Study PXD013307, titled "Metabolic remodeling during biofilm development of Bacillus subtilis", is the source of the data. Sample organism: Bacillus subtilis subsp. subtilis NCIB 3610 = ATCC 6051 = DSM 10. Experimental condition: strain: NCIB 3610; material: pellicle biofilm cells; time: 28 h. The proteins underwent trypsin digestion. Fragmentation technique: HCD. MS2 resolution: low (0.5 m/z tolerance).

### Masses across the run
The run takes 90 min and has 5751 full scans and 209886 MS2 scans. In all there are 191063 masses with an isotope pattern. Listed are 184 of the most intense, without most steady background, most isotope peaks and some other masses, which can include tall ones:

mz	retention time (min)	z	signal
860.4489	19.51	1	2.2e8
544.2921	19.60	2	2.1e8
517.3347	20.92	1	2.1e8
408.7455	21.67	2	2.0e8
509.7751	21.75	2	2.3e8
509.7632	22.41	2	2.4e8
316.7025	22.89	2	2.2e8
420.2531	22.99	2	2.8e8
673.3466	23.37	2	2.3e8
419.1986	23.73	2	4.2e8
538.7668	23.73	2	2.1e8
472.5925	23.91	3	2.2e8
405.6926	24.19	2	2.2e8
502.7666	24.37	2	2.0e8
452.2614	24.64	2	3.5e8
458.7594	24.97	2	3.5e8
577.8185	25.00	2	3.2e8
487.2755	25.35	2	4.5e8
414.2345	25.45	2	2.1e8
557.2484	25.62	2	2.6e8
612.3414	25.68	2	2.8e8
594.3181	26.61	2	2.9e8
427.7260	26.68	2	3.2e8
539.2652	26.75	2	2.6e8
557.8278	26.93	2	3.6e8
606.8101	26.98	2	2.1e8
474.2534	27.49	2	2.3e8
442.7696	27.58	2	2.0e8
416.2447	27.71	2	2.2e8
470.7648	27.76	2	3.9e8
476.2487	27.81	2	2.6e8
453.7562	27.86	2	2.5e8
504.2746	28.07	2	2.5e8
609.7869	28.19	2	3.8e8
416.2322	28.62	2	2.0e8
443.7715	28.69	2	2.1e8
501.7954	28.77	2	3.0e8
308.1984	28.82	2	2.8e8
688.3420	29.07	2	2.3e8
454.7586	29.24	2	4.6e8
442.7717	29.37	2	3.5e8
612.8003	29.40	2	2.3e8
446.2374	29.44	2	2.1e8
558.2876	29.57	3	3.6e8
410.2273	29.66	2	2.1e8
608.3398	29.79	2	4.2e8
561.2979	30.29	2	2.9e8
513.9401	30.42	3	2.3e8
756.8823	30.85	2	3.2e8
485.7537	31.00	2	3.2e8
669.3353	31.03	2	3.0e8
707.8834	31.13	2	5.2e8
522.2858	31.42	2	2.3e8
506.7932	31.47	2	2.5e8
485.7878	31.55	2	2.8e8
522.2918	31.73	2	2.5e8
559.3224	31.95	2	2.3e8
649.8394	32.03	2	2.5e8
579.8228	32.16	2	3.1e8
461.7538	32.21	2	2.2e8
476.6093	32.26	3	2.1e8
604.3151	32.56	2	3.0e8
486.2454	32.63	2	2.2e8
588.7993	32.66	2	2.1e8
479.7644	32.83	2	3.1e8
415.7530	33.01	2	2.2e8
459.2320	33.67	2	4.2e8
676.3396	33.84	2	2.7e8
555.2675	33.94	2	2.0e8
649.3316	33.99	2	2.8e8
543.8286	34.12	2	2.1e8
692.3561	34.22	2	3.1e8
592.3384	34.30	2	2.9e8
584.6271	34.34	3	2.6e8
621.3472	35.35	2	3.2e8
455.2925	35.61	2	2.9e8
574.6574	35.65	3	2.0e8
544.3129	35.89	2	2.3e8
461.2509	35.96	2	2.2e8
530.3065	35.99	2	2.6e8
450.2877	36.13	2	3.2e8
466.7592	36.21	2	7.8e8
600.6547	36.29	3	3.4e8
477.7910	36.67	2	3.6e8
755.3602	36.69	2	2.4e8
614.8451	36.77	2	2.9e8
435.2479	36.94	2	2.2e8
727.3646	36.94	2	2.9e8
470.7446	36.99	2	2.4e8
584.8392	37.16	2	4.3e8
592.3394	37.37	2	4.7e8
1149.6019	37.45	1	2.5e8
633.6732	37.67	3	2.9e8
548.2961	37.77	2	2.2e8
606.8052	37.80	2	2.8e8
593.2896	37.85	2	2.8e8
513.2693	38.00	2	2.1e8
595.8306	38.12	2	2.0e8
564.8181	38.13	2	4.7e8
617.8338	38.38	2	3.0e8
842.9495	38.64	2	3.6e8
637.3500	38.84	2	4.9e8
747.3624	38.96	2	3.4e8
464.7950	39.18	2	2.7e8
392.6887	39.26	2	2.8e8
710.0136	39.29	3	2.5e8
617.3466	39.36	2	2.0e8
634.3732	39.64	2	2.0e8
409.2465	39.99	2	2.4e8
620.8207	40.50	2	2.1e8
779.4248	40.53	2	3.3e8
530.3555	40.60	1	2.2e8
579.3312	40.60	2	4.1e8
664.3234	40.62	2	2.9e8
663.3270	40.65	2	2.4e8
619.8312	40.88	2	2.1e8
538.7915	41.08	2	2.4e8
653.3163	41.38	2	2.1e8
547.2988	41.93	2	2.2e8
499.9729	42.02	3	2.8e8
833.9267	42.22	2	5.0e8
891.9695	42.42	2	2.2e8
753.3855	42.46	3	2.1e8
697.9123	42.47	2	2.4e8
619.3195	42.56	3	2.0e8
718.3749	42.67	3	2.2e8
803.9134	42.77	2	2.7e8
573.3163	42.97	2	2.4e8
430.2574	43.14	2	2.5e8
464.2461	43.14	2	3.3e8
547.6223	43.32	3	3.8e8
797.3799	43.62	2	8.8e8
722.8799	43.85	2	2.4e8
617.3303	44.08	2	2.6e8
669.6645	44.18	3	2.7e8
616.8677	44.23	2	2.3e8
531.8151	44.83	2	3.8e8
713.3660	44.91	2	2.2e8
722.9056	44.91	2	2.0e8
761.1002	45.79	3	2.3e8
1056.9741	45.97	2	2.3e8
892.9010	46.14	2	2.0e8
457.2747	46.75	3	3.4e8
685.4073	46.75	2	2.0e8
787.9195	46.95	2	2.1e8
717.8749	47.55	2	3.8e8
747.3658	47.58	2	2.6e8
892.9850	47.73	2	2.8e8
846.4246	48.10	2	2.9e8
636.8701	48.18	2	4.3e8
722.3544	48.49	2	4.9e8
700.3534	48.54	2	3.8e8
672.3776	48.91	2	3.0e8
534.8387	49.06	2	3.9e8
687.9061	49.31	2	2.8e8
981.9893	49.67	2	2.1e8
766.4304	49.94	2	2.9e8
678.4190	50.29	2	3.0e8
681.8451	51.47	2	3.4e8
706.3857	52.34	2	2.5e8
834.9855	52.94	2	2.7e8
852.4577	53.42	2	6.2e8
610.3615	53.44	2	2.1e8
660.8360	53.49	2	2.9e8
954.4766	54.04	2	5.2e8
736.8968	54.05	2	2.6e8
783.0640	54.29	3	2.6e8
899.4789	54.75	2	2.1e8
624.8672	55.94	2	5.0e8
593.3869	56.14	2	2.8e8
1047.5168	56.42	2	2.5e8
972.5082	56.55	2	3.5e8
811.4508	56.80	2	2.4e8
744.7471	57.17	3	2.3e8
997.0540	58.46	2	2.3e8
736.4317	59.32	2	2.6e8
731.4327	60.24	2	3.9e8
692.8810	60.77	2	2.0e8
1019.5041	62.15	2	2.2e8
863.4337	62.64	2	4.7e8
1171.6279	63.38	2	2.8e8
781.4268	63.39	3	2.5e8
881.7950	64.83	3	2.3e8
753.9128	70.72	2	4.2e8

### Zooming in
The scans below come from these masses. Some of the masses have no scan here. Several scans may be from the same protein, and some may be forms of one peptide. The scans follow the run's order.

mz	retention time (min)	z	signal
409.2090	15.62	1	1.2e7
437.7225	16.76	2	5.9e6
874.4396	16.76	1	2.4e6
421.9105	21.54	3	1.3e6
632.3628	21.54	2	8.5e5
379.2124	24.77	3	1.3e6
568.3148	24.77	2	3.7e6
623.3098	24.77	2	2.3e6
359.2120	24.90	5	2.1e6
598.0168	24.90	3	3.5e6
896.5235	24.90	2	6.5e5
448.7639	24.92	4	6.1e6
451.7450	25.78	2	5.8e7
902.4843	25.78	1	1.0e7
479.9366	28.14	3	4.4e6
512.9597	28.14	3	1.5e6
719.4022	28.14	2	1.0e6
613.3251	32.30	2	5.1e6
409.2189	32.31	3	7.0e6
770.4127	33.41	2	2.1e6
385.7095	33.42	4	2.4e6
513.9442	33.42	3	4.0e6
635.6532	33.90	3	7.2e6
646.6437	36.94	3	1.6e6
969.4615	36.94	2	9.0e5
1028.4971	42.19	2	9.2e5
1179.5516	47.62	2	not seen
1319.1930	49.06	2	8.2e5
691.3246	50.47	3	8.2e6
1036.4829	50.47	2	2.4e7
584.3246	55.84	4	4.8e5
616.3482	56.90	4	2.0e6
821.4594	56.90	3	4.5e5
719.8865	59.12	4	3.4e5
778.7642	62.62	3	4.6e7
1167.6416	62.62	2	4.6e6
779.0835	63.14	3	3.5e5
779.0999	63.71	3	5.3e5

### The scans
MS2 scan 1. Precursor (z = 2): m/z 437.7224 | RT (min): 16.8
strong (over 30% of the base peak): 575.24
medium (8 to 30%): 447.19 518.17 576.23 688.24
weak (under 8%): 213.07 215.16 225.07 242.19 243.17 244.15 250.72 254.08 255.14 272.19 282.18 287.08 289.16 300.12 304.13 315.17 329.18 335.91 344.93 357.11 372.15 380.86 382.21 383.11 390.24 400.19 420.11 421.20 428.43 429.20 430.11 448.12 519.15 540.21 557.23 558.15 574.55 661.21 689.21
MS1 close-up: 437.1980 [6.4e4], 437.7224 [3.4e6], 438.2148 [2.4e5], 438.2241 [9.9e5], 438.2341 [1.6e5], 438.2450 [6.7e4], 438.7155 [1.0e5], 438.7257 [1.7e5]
First choice: GEIGAGTNR
How sure: 99%
Ion assignments: 390.24 is y3, 447.19 is y4, 518.17 is y5, 575.24 is y6, 688.24 is y7, 300.12 is b3, 357.11 is b4, 557.23 is y6-H2O, 448.12 is y4 iso1, 519.15 is y5 iso1, 576.23 is y6 iso1, 689.21 is y7 iso1

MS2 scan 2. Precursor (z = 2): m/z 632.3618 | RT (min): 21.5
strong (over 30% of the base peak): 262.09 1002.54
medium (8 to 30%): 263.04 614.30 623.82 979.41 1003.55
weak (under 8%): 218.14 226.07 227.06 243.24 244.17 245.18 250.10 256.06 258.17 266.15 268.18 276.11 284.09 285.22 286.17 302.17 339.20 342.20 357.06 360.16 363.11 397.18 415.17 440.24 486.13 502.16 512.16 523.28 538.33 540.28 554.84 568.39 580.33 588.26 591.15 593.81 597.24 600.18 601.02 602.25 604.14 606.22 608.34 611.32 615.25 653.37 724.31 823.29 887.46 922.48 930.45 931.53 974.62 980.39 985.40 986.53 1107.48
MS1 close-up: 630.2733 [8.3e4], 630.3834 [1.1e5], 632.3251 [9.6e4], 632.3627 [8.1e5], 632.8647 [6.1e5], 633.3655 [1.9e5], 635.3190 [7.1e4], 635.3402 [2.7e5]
First choice: KRGVVIAYDSR
How sure: 99%
Ion assignments: 262.09 is y2, 611.32 is y5, 823.29 is y7, 922.48 is y8, 979.41 is y9, 568.39 is y10++, 285.22 is b2, 342.20 is b3, 653.37 is b6, 887.46 is b8, 1002.54 is b9, 244.17 is y2-H2O, 245.18 is y2-NH3, 360.16 is y3-NH3, 268.18 is b2-NH3, 985.40 is b9-NH3, 980.39 is y9 iso1, 986.53 is b9-NH3 iso1, 1003.55 is b9 iso1

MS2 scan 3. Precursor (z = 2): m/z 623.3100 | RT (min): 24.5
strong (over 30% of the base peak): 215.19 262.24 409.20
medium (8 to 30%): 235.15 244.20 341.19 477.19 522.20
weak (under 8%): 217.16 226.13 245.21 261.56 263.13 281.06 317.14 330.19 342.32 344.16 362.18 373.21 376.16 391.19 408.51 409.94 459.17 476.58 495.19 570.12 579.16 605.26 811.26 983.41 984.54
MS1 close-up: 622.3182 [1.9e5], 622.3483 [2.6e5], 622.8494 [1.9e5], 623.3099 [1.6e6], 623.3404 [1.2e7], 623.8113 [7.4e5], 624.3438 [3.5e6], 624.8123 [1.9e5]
First choice: VYGDDGGQLPPK
How sure: 90%
Ion assignments: 244.20 is y2, 341.19 is y3, 983.41 is y10, 226.13 is y2-H2O, 235.15 is a2, 522.20 is a5, 579.16 is a6

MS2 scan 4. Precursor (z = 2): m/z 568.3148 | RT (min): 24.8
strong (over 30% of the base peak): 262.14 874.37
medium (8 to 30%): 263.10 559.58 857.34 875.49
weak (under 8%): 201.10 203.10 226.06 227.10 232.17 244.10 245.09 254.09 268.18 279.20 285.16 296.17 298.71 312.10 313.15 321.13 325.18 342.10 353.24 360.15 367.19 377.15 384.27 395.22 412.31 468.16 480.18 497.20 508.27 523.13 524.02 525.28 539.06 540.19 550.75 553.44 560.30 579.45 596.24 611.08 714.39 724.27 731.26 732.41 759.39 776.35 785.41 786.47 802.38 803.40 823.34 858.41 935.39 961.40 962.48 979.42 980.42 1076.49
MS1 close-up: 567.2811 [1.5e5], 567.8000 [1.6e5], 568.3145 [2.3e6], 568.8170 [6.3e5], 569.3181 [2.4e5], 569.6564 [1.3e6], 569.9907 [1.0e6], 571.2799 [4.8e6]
Against scan 2, this peptide measures about 128.09 Da lighter. The peaks in common include that scan's y2, y5, y7 and y9. Moved by the same mass: that scan's b6 to 525.28 (b5 here), b8 to 759.39 (b7 here), b9 to 874.37 (b8 here).
First choice: RGVVIAYDSR
How sure: 99%
Ion assignments: 262.14 is y2, 611.08 is y5, 724.27 is y6, 823.34 is y7, 979.42 is y9, 525.28 is b5, 596.24 is b6, 759.39 is b7, 874.37 is b8, 244.10 is y2-H2O, 245.09 is y2-NH3, 360.15 is y3-NH3, 395.22 is b4-NH3, 857.34 is b8-NH3, 497.20 is a5, 559.58 is prec-H2O++, 858.41 is b8-NH3 iso1, 875.49 is b8 iso1, 980.42 is y9 iso1

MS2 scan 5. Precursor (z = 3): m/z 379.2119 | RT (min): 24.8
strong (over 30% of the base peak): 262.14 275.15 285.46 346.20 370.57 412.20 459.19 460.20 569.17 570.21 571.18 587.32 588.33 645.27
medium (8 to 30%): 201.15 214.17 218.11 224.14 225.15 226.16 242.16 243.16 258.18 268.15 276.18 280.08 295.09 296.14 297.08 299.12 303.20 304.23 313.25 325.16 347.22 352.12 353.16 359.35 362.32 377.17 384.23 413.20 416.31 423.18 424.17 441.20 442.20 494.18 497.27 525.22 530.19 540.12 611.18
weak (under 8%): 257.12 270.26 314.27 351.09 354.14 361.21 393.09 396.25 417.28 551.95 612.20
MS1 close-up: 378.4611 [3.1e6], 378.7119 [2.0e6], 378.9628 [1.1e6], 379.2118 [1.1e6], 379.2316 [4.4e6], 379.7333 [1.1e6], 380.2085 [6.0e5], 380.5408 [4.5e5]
Same neutral mass as scan 4, at another charge and at about the same time. Shared peaks include scan 4's b5, y2 and y5.
First choice: RGVVIAYDSR
How sure: 95%
Ion assignments: 262.14 is y2, 377.17 is y3, 540.12 is y4, 611.18 is y5, 214.17 is b2, 313.25 is b3, 525.22 is b5, 296.14 is b3-NH3, 412.20 is b4 or y7++, 612.20 is y5 iso1

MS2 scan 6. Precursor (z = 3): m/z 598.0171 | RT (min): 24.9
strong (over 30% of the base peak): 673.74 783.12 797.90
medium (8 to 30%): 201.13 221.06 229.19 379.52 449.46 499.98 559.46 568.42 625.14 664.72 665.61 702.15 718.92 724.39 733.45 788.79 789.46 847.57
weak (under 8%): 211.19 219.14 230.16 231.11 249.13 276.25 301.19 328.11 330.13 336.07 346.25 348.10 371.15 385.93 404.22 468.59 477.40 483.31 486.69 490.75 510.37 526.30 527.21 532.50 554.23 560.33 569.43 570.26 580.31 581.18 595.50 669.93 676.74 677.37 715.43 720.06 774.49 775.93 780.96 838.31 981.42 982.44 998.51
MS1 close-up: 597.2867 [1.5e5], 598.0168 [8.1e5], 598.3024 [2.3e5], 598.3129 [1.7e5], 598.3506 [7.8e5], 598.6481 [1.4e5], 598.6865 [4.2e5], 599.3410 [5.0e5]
First choice: VVFTPLHGTANKPVRR
How sure: 99%
Ion assignments: 998.51 is y9, 499.98 is y9++, 568.42 is y10++, 379.52 is y10+++, 625.14 is y11++, 673.74 is y12++, 724.39 is y13++, 797.90 is y14++, 346.25 is b3

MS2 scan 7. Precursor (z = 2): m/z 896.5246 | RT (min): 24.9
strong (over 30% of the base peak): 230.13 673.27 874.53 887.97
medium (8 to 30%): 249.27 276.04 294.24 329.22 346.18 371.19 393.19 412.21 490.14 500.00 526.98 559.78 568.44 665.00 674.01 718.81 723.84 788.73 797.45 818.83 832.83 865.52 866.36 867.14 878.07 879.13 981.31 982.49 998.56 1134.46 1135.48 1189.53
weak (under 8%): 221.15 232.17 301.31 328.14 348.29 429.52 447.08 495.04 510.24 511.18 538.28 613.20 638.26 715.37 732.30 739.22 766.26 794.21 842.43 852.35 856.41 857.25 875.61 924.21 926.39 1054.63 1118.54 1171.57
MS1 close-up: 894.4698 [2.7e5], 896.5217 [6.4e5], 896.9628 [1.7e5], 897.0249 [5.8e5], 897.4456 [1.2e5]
Same neutral mass as scan 6, at another charge and at about the same time. Recurring here: that scan's b3, y9, y9++, y10++, y12++ and y14++.
First choice: VVFTPLHGTANKPVRR
How sure: 90%
Ion assignments: 998.56 is y9, 500.00 is y9++, 568.44 is y10++, 673.27 is y12++, 723.84 is y13++, 797.45 is y14++, 346.18 is b3, 447.08 is b4, 412.21 is y3-H2O, 510.24 is y4-NH3, 638.26 is y5-NH3, 1118.54 is y10-NH3, 328.14 is b3-H2O, 887.97 is prec-H2O++

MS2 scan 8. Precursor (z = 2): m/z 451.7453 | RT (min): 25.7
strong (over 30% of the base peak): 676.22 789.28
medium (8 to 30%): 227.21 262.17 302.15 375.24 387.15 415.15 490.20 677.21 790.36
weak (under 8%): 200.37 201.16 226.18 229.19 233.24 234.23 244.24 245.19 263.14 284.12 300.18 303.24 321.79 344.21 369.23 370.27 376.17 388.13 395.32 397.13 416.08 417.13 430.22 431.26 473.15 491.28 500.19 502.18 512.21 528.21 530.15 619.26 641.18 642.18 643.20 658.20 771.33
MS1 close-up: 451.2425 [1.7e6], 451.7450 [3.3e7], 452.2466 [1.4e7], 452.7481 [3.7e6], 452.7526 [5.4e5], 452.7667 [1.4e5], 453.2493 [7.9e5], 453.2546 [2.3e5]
First choice: IIGEDIDK
How sure: 99%
Ion assignments: 262.17 is y2, 375.24 is y3, 490.20 is y4, 619.26 is y5, 676.22 is y6, 789.28 is y7, 227.21 is b2, 284.12 is b3, 641.18 is b6, 658.20 is y6-H2O, 500.19 is a5, 376.17 is y3 iso1, 491.28 is y4 iso1, 677.21 is y6 iso1, 790.36 is y7 iso1

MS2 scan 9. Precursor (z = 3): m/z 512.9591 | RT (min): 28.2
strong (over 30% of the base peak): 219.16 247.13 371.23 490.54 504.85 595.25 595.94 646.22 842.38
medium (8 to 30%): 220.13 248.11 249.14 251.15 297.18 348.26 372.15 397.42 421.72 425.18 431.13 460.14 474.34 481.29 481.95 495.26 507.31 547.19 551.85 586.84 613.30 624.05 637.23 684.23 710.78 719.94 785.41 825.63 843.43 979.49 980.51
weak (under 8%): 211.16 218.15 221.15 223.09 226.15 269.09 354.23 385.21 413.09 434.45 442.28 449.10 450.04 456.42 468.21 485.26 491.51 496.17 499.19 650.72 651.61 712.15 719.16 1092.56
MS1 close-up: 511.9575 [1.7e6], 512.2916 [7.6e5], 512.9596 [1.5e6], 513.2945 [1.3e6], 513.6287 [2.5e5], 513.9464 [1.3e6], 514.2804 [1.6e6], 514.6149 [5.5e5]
First choice: VFTPLHGTANKPVR
How sure: 99%
Ion assignments: 371.23 is y3, 499.19 is y4, 613.30 is y5, 785.41 is y7, 842.38 is y8, 421.72 is y8++, 979.49 is y9, 490.54 is y9++, 1092.56 is y10, 547.19 is y10++, 595.25 is y11++, 397.42 is y11+++, 646.22 is y12++, 431.13 is y12+++, 247.13 is b2, 354.23 is y3-NH3, 219.16 is a2, 348.26 is b3 or b6++, 481.29 is y4-H2O or y9-H2O++, 507.31 is prec-H2O+++, 372.15 is y3 iso1, 843.43 is y8 iso1, 980.51 is y9 iso1

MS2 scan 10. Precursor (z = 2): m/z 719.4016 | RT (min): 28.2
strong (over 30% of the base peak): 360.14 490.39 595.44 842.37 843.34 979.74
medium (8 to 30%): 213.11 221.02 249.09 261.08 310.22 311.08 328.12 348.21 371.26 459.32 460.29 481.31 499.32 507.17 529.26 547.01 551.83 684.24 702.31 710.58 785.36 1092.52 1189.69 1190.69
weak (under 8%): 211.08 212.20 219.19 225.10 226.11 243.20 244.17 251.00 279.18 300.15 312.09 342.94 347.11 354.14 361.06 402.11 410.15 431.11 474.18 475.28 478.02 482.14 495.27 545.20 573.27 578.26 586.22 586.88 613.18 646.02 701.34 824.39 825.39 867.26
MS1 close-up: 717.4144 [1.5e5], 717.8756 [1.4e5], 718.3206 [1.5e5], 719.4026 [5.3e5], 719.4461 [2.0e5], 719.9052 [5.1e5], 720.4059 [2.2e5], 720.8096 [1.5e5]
Relative to scan 9, the neutral mass is about 99.07 Da lighter. The two peak together, so the shorter may have broken off the longer in the ion source. Shared peaks include that scan's y5, y7, y8, y9, y9++, y10, y10++ and y12++.
First choice: FTPLHGTANKPVR
How sure: 99%
Ion assignments: 371.26 is y3, 499.32 is y4, 613.18 is y5, 684.24 is y6, 785.36 is y7, 842.37 is y8, 979.74 is y9, 490.39 is y9++, 1092.52 is y10, 547.01 is y10++, 1189.69 is y11, 646.02 is y12++, 249.09 is b2, 459.32 is b4, 354.14 is y3-NH3, 824.39 is y8-H2O, 328.12 is b3-H2O, 578.26 is b5-H2O, 221.02 is a2, 431.11 is a4, 481.31 is y4-H2O or y9-H2O++, 595.44 is y11++ or y5-H2O, 710.58 is prec-H2O++, 843.34 is y8 iso1, 1190.69 is y11 iso1

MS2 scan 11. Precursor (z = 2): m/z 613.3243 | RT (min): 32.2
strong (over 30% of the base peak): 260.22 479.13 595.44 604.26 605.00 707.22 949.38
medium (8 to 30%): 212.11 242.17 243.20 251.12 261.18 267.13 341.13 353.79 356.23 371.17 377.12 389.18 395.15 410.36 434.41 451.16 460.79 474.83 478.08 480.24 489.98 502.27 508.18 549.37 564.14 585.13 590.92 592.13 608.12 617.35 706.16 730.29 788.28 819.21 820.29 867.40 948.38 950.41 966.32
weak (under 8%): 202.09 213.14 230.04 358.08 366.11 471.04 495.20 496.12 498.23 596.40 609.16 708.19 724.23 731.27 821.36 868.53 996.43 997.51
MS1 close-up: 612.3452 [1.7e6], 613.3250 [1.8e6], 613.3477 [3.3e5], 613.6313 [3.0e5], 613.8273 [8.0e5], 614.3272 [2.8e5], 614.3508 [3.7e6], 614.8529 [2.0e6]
First choice: QTEHLDLELK
How sure: 99%
Ion assignments: 260.22 is y2, 389.18 is y3, 502.27 is y4, 617.35 is y5, 730.29 is y6, 867.40 is y7, 434.41 is y7++, 996.43 is y8, 549.37 is y9++, 230.04 is b2, 496.12 is b4, 724.23 is b6, 966.32 is b8, 242.17 is y2-H2O, 243.20 is y2-NH3, 371.17 is y3-H2O, 212.11 is b2-H2O, 341.13 is b3-H2O, 478.08 is b4-H2O, 479.13 is b4-NH3, 592.13 is b5-NH3, 706.16 is b6-H2O, 707.22 is b6-NH3, 819.21 is b7-H2O, 820.29 is b7-NH3, 948.38 is b8-H2O, 949.38 is b8-NH3, 202.09 is a2, 604.26 is prec-H2O++, 480.24 is b4-NH3 iso1, 708.19 is b6-NH3 iso1, 731.27 is y6 iso1, 821.36 is b7-NH3 iso1, 868.53 is y7 iso1, 950.41 is b8-NH3 iso1, 997.51 is y8 iso1

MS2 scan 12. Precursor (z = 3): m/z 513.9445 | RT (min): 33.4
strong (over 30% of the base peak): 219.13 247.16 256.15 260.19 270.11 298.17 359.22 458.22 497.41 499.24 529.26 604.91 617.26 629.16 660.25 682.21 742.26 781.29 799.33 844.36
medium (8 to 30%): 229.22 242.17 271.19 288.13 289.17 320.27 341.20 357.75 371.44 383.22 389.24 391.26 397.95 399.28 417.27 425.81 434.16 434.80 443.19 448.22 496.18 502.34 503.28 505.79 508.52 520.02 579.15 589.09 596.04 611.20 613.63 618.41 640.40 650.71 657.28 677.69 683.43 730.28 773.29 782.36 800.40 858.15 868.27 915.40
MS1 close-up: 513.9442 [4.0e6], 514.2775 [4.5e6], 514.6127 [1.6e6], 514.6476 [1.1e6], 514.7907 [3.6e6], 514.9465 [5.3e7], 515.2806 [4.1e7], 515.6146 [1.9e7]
Compared with scan 11, this peptide measures about 314.18 Da heavier. The peaks in common include that scan's y2, y3, y4, y5, y6 and y7++.
First choice: WKQTEHLDLELK
How sure: 99%
Ion assignments: 260.19 is y2, 389.24 is y3, 502.34 is y4, 617.26 is y5, 730.28 is y6, 434.16 is y7++, 499.24 is y8++, 613.63 is y10++, 677.69 is y11++, 443.19 is b3, 520.02 is b8++, 242.17 is y2-H2O

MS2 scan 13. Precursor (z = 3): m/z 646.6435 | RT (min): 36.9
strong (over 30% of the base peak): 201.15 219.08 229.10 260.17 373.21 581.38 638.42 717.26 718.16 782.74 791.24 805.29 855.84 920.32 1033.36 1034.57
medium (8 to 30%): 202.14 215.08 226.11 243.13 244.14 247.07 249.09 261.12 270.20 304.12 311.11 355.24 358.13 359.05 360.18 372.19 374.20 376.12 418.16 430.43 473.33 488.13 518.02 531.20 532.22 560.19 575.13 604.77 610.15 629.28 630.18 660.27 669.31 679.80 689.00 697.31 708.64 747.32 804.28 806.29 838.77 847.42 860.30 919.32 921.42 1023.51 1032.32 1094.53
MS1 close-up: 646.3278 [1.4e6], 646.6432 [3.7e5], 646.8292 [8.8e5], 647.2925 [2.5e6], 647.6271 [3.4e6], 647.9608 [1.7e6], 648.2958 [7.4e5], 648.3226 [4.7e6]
First choice: DLEFGTGGMRGEIGAGTNR
How sure: 99%
Ion assignments: 575.13 is y6, 581.38 is y11++, 610.15 is y12++, 638.42 is y13++, 689.00 is y14++, 717.26 is y15++, 791.24 is y16++, 855.84 is y17++, 229.10 is b2, 358.13 is b3, 372.19 is y3-H2O, 201.15 is a2

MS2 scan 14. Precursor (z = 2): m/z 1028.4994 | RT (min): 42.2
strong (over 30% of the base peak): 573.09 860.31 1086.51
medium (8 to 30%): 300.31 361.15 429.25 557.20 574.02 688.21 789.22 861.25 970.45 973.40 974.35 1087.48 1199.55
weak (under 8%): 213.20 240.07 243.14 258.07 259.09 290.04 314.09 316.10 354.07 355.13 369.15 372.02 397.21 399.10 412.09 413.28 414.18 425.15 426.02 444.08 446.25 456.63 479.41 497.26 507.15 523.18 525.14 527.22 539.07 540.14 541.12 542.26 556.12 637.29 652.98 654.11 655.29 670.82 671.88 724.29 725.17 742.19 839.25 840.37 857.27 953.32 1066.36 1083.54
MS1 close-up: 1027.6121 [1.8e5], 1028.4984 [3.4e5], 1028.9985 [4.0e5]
First choice: LGEEQNADILIATDPDADR
How sure: 99%
Ion assignments: 290.04 is y2, 361.15 is y3, 573.09 is y5, 688.21 is y6, 789.22 is y7, 860.31 is y8, 973.40 is y9, 1086.51 is y10, 1199.55 is y11, 429.25 is b4, 557.20 is b5, 742.19 is b7, 857.27 is b8, 970.45 is b9, 1083.54 is b10, 556.12 is y5-NH3, 724.29 is b7-H2O, 725.17 is b7-NH3, 839.25 is b8-H2O, 840.37 is b8-NH3, 953.32 is b9-NH3, 1066.36 is b10-NH3, 574.02 is y5 iso1, 861.25 is y8 iso1, 974.35 is y9 iso1, 1087.48 is y10 iso1

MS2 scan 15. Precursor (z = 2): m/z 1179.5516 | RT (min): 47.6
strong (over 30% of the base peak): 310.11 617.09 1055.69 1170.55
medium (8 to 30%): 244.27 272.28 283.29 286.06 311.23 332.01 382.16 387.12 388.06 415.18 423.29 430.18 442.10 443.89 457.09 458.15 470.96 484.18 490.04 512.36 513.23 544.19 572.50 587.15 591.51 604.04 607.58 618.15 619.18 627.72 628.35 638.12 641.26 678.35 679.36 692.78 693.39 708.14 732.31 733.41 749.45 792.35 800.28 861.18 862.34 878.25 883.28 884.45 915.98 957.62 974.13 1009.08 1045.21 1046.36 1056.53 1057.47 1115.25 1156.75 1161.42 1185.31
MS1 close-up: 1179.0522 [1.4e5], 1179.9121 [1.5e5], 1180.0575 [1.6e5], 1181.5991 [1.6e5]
First choice: ERLIELEGDEQALEDC[+57.0215]FYK selected as M+1
How sure: 70%
Other contenders: ERLIELEGDEQ[+0.9840]ALEDC[+57.0215]FYK (prob. 30%)
A deamidated peptide is hard to tell from a heavier isotope of the unmodified one.
Ion assignments for the first candidate: 310.11 is y2, 457.09 is y3, 617.09 is y4, 732.31 is y5, 861.18 is y6, 1045.21 is y8, 587.15 is y9++, 286.06 is b2, 512.36 is b4, 641.26 is b5, 883.28 is b7, 1055.69 is b9, 382.16 is b3-NH3, 484.18 is a4, 1056.53 is b9 iso1

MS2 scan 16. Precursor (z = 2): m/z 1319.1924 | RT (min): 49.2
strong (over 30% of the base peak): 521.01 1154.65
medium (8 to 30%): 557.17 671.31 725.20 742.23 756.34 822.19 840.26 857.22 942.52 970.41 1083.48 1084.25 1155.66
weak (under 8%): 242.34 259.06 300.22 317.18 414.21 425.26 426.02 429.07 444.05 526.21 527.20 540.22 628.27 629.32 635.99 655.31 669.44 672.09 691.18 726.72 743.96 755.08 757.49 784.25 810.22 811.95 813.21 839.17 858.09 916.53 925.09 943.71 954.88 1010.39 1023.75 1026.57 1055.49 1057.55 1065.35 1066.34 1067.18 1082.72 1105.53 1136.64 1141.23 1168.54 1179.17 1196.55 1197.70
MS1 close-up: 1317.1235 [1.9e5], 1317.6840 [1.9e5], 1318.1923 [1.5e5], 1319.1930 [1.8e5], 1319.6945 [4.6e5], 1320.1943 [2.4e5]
Against scan 14, this peptide measures about 581.39 Da heavier. The peaks in common include that scan's b4, b5, b7, b8, b9 and b10. Moved by the same mass: scan 14's y3 to 942.52 (y9 here), y5 to 1154.65 (y11 here).
First choice: LGEEQNADILIATDPDADRLGIAVK
How sure: 99%
Ion assignments: 317.18 is y3, 756.34 is y7, 942.52 is y9, 1057.55 is y10, 1154.65 is y11, 429.07 is b4, 557.17 is b5, 671.31 is b6, 742.23 is b7, 857.22 is b8, 970.41 is b9, 1083.48 is b10, 1196.55 is b11, 1136.64 is y11-H2O, 540.22 is b5-NH3, 725.20 is b7-NH3, 840.26 is b8-NH3, 1055.49 is a10, 1168.54 is a11, 757.49 is y7 iso1, 858.09 is b8 iso1, 943.71 is y9 iso1, 1155.66 is y11 iso1

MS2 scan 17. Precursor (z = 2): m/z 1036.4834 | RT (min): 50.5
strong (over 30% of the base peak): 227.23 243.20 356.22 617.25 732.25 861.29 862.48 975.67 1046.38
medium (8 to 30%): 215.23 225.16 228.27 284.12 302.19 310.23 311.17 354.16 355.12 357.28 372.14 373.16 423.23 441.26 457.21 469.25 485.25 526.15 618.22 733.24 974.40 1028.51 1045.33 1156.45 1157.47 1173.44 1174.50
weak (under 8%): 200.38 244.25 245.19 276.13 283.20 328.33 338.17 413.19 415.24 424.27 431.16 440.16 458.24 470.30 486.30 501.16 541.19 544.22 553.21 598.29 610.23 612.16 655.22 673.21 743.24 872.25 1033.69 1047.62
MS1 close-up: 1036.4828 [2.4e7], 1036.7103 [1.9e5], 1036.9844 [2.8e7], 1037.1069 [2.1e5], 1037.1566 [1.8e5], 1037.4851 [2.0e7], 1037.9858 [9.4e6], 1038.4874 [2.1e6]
First choice: LIELEGDEQALEDC[+57.0215]FYK
How sure: 99%
Ion assignments: 310.23 is y2, 457.21 is y3, 617.25 is y4, 732.25 is y5, 861.29 is y6, 974.40 is y7, 1045.33 is y8, 1173.44 is y9, 227.23 is b2, 356.22 is b3, 469.25 is b4, 598.29 is b5, 655.22 is b6, 440.16 is y3-NH3, 1156.45 is y9-NH3, 338.17 is b3-H2O, 328.33 is a3, 441.26 is a4, 357.28 is b3 iso1, 458.24 is y3 iso1, 470.30 is b4 iso1, 733.24 is y5 iso1

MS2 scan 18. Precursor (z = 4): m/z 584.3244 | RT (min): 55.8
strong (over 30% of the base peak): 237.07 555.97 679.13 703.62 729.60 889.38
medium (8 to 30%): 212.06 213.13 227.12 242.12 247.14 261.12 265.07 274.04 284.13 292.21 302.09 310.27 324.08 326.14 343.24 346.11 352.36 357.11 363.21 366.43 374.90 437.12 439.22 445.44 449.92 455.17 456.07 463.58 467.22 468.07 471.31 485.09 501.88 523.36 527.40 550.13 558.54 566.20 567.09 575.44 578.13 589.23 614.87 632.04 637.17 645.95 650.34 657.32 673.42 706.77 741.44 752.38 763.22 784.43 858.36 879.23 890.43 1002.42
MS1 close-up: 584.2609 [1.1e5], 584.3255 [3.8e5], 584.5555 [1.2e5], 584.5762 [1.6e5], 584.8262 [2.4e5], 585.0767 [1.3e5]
First choice: YTVLTGNQTGALLLHYLLSEK
How sure: 99%
Ion assignments: 363.21 is y3, 589.23 is y5, 752.38 is y6, 889.38 is y7, 1002.42 is y8, 614.87 is y10++, 650.34 is y11++, 679.13 is y12++, 729.60 is y13++, 879.23 is y16++, 265.07 is b2, 247.14 is b2-H2O, 237.07 is a2, 346.11 is b3-H2O or y3-NH3, 890.43 is y7 iso1

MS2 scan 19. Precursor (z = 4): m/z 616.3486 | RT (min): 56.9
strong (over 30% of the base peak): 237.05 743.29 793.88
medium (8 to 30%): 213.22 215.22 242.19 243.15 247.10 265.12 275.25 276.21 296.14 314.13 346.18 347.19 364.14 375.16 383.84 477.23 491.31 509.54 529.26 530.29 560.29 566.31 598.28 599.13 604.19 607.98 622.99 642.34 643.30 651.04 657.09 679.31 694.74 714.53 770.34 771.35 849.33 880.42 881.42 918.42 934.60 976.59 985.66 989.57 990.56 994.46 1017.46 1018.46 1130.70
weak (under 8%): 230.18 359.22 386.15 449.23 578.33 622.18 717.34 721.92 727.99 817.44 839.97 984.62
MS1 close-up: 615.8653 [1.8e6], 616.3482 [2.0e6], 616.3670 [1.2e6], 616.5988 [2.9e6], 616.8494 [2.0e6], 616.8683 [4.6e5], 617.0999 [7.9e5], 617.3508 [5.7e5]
Against scan 18, the neutral mass is about 128.10 Da heavier. The peaks in common include scan 18's b2. Moved by the same mass, divided by the ion's charge: scan 18's y3 to 491.31 (y4 here), y5 to 717.34 (y6 here), y6 to 880.42 (y7 here), y8 to 1130.70 (y9 here), y10++ to 679.31 (y11++ here).
First choice: YTVLTGNQTGALLLHYLLSEKK
How sure: 99%
Ion assignments: 275.25 is y2, 491.31 is y4, 717.34 is y6, 359.22 is y6++, 880.42 is y7, 1130.70 is y9, 679.31 is y11++, 743.29 is y13++, 793.88 is y14++, 265.12 is b2, 364.14 is b3, 477.23 is b4, 578.33 is b5, 386.15 is y3-H2O, 984.62 is y18-H2O++, 247.10 is b2-H2O, 346.18 is b3-H2O, 560.29 is b5-H2O, 237.05 is a2, 449.23 is a4, 604.19 is y5 or y16-H2O+++, 714.53 is y12++ or b14-H2O++, 1017.46 is y8 or b10-H2O

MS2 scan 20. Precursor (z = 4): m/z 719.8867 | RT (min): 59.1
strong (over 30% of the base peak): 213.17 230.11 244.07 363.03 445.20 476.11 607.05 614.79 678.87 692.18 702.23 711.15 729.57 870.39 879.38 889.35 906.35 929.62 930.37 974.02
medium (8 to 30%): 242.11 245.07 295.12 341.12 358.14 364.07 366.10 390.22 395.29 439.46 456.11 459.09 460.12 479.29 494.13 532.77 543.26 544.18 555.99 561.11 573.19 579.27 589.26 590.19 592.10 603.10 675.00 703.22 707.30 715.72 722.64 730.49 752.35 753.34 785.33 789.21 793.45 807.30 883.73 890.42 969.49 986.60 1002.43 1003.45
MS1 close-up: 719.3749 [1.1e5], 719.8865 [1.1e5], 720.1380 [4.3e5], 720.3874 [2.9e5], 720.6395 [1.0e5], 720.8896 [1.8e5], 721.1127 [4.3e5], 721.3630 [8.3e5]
Compared with scan 18, the neutral mass is about 542.25 Da heavier. The peaks in common include that scan's y5, y6, y7, y8, y10++, y12++, y13++ and y16++. Moved by the same mass: that scan's b2 to 807.30 (b7 here).
First choice: NDQGKYTVLTGNQTGALLLHYLLSEK
How sure: 99%
Ion assignments: 363.03 is y3, 476.11 is y4, 589.26 is y5, 295.12 is y5++, 752.35 is y6, 889.35 is y7, 445.20 is y7++, 1002.43 is y8, 614.79 is y10++, 678.87 is y12++, 729.57 is y13++, 793.45 is y14++, 879.38 is y16++, 929.62 is y17++, 230.11 is b2, 358.14 is b3, 543.26 is b5, 807.30 is b7, 906.35 is b8, 341.12 is b3-NH3, 789.21 is b7-H2O or b15++, 890.42 is y7 iso1, 1003.45 is y8 iso1

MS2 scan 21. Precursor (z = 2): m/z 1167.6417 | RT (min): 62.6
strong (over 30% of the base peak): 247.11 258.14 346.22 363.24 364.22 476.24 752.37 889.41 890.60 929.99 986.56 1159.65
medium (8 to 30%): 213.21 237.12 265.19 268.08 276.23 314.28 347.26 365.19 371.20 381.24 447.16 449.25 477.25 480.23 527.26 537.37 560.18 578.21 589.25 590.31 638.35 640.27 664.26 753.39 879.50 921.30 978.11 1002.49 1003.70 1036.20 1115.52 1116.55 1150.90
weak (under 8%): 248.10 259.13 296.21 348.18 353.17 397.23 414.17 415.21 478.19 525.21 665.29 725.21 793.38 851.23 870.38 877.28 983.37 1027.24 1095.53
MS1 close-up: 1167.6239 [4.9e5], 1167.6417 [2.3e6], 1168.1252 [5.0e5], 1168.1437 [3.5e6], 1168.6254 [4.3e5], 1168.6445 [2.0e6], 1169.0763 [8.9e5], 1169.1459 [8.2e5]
The same neutral mass as scan 18, at another charge, but 7 min later. The peaks in common include scan 18's b2, y3, y5, y6, y7 and y8.
First choice: YTVLTGNQTGALLLHYLLSEK
How sure: 99%
Ion assignments: 276.23 is y2, 363.24 is y3, 476.24 is y4, 589.25 is y5, 752.37 is y6, 889.41 is y7, 1002.49 is y8, 1115.52 is y9, 793.38 is y14++, 265.19 is b2, 578.21 is b5, 877.28 is b8, 258.14 is y2-H2O, 247.11 is b2-H2O, 346.22 is b3-H2O, 560.18 is b5-H2O, 237.12 is a2, 449.25 is a4, 929.99 is b17++ or y17++, 590.31 is y5 iso1, 753.39 is y6 iso1

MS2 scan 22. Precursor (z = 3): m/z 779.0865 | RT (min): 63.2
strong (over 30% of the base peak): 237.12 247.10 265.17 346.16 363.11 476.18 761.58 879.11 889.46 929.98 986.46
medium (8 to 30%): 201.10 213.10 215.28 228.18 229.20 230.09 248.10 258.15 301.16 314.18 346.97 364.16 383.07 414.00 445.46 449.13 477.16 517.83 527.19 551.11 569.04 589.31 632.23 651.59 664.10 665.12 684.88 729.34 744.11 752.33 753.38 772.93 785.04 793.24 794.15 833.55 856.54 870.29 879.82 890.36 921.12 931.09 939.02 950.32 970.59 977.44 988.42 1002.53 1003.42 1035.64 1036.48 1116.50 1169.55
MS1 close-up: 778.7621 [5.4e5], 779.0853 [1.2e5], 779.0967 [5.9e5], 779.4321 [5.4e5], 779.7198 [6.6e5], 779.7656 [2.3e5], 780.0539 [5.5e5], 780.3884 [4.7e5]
First choice: YTVLTGN[+0.9840]QTGALLLHYLLSEK
How sure: 50%
Other contenders: YTVLTGNQ[+0.9840]TGALLLHYLLSEK (prob. 35%)
The doubt is over which residue is modified.
Ion assignments for the first candidate: 363.11 is y3, 476.18 is y4, 589.31 is y5, 752.33 is y6, 889.46 is y7, 1002.53 is y8, 729.34 is y13++, 929.98 is y17++, 986.46 is y18++, 265.17 is b2, 258.15 is y2-H2O, 247.10 is b2-H2O, 237.12 is a2, 346.16 is b3-H2O or y3-NH3, 890.36 is y7 iso1

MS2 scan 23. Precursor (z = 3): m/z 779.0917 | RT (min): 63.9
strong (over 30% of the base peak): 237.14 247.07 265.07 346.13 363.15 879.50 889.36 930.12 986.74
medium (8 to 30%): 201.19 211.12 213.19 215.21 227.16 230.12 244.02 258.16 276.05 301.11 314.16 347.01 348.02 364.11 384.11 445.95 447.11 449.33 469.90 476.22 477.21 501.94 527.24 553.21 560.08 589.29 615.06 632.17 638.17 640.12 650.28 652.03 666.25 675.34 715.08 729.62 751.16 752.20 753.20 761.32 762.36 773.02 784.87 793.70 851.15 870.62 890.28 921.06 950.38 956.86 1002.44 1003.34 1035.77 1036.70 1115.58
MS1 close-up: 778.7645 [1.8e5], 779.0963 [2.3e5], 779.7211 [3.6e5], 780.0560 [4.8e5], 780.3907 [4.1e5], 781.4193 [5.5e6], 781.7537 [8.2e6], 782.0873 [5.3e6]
Against scan 21, this peptide measures about 0.98 Da heavier. The peaks in common include that scan's y2, y3, y4, y5, y7, y8, y9 and y14++.
First choice: YTVLTGN[+0.9840]QTGALLLHYLLSEK
How sure: 60%
Other contenders: YTVLTGNQ[+0.9840]TGALLLHYLLSEK (prob. 35%)
The doubt is over which residue is modified.
Ion assignments for the first candidate: 276.05 is y2, 363.15 is y3, 476.22 is y4, 589.29 is y5, 889.36 is y7, 1002.44 is y8, 501.94 is y8++, 1115.58 is y9, 615.06 is y10++, 650.28 is y11++, 729.62 is y13++, 793.70 is y14++, 851.15 is y15++, 879.50 is y16++, 930.12 is y17++, 986.74 is y18++, 265.07 is b2, 247.07 is b2-H2O, 237.14 is a2, 346.13 is b3-H2O or y3-NH3, 773.02 is prec-H2O+++, 890.28 is y7 iso1, 1003.34 is y8 iso1

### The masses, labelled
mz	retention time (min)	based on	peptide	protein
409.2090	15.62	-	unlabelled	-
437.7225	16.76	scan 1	GEIGAGTNR	pgcA
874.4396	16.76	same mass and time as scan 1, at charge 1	GEIGAGTNR	pgcA
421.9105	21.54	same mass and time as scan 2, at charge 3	KRGVVIAYDSR	pgcA
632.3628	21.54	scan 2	KRGVVIAYDSR	pgcA
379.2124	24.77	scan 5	RGVVIAYDSR	pgcA
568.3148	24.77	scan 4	RGVVIAYDSR	pgcA
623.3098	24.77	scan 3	VYGDDGGQLPPK	pgcA
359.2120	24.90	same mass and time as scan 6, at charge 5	VVFTPLHGTANKPVRR	pgcA
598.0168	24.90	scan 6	VVFTPLHGTANKPVRR	pgcA
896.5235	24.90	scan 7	VVFTPLHGTANKPVRR	pgcA
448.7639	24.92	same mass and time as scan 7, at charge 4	VVFTPLHGTANKPVRR	pgcA
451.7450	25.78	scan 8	IIGEDIDK	pgcA
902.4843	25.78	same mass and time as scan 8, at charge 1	IIGEDIDK	pgcA
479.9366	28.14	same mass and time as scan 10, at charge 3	FTPLHGTANKPVR	pgcA
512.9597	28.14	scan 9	VFTPLHGTANKPVR	pgcA
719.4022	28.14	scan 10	FTPLHGTANKPVR	pgcA
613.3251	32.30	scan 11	QTEHLDLELK	pgcA
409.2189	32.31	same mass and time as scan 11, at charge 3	QTEHLDLELK	pgcA
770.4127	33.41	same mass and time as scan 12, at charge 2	WKQTEHLDLELK	pgcA
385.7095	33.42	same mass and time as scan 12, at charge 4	WKQTEHLDLELK	pgcA
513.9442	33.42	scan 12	WKQTEHLDLELK	pgcA
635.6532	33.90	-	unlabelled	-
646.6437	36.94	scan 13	DLEFGTGGMRGEIGAGTNR	pgcA
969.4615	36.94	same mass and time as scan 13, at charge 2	DLEFGTGGMRGEIGAGTNR	pgcA
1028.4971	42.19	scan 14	LGEEQNADILIATDPDADR	pgcA
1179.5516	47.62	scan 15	ERLIELEGDEQALEDC[+57.0215]FYK selected as M+1 (uncertain)	pgcA
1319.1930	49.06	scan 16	LGEEQNADILIATDPDADRLGIAVK	pgcA
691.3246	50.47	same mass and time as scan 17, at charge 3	LIELEGDEQALEDC[+57.0215]FYK	pgcA
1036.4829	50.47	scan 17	LIELEGDEQALEDC[+57.0215]FYK	pgcA
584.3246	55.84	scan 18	YTVLTGNQTGALLLHYLLSEK	pgcA
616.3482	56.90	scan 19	YTVLTGNQTGALLLHYLLSEKK	pgcA
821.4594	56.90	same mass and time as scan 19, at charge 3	YTVLTGNQTGALLLHYLLSEKK	pgcA
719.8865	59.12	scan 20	NDQGKYTVLTGNQTGALLLHYLLSEK	pgcA
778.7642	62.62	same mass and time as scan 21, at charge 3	YTVLTGNQTGALLLHYLLSEK	pgcA
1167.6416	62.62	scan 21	YTVLTGNQTGALLLHYLLSEK	pgcA
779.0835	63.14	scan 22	YTVLTGN[+0.9840]QTGALLLHYLLSEK (site uncertain)	pgcA
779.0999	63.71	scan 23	YTVLTGN[+0.9840]QTGALLLHYLLSEK (site uncertain)	pgcA

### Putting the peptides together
- Scans 1, 2, 3, 4, 5, 6, 7, 8, 9, 10, 11, 12, 13, 14, 15, 16, 17, 18, 19, 20, 21, 22 and 23: 18 peptides of Phosphoglucomutase (pgcA, P18159). These scans cover residues 10-59, 85-95, 157-168, 202-209, 232-247 and 290-341 of its 581 residues.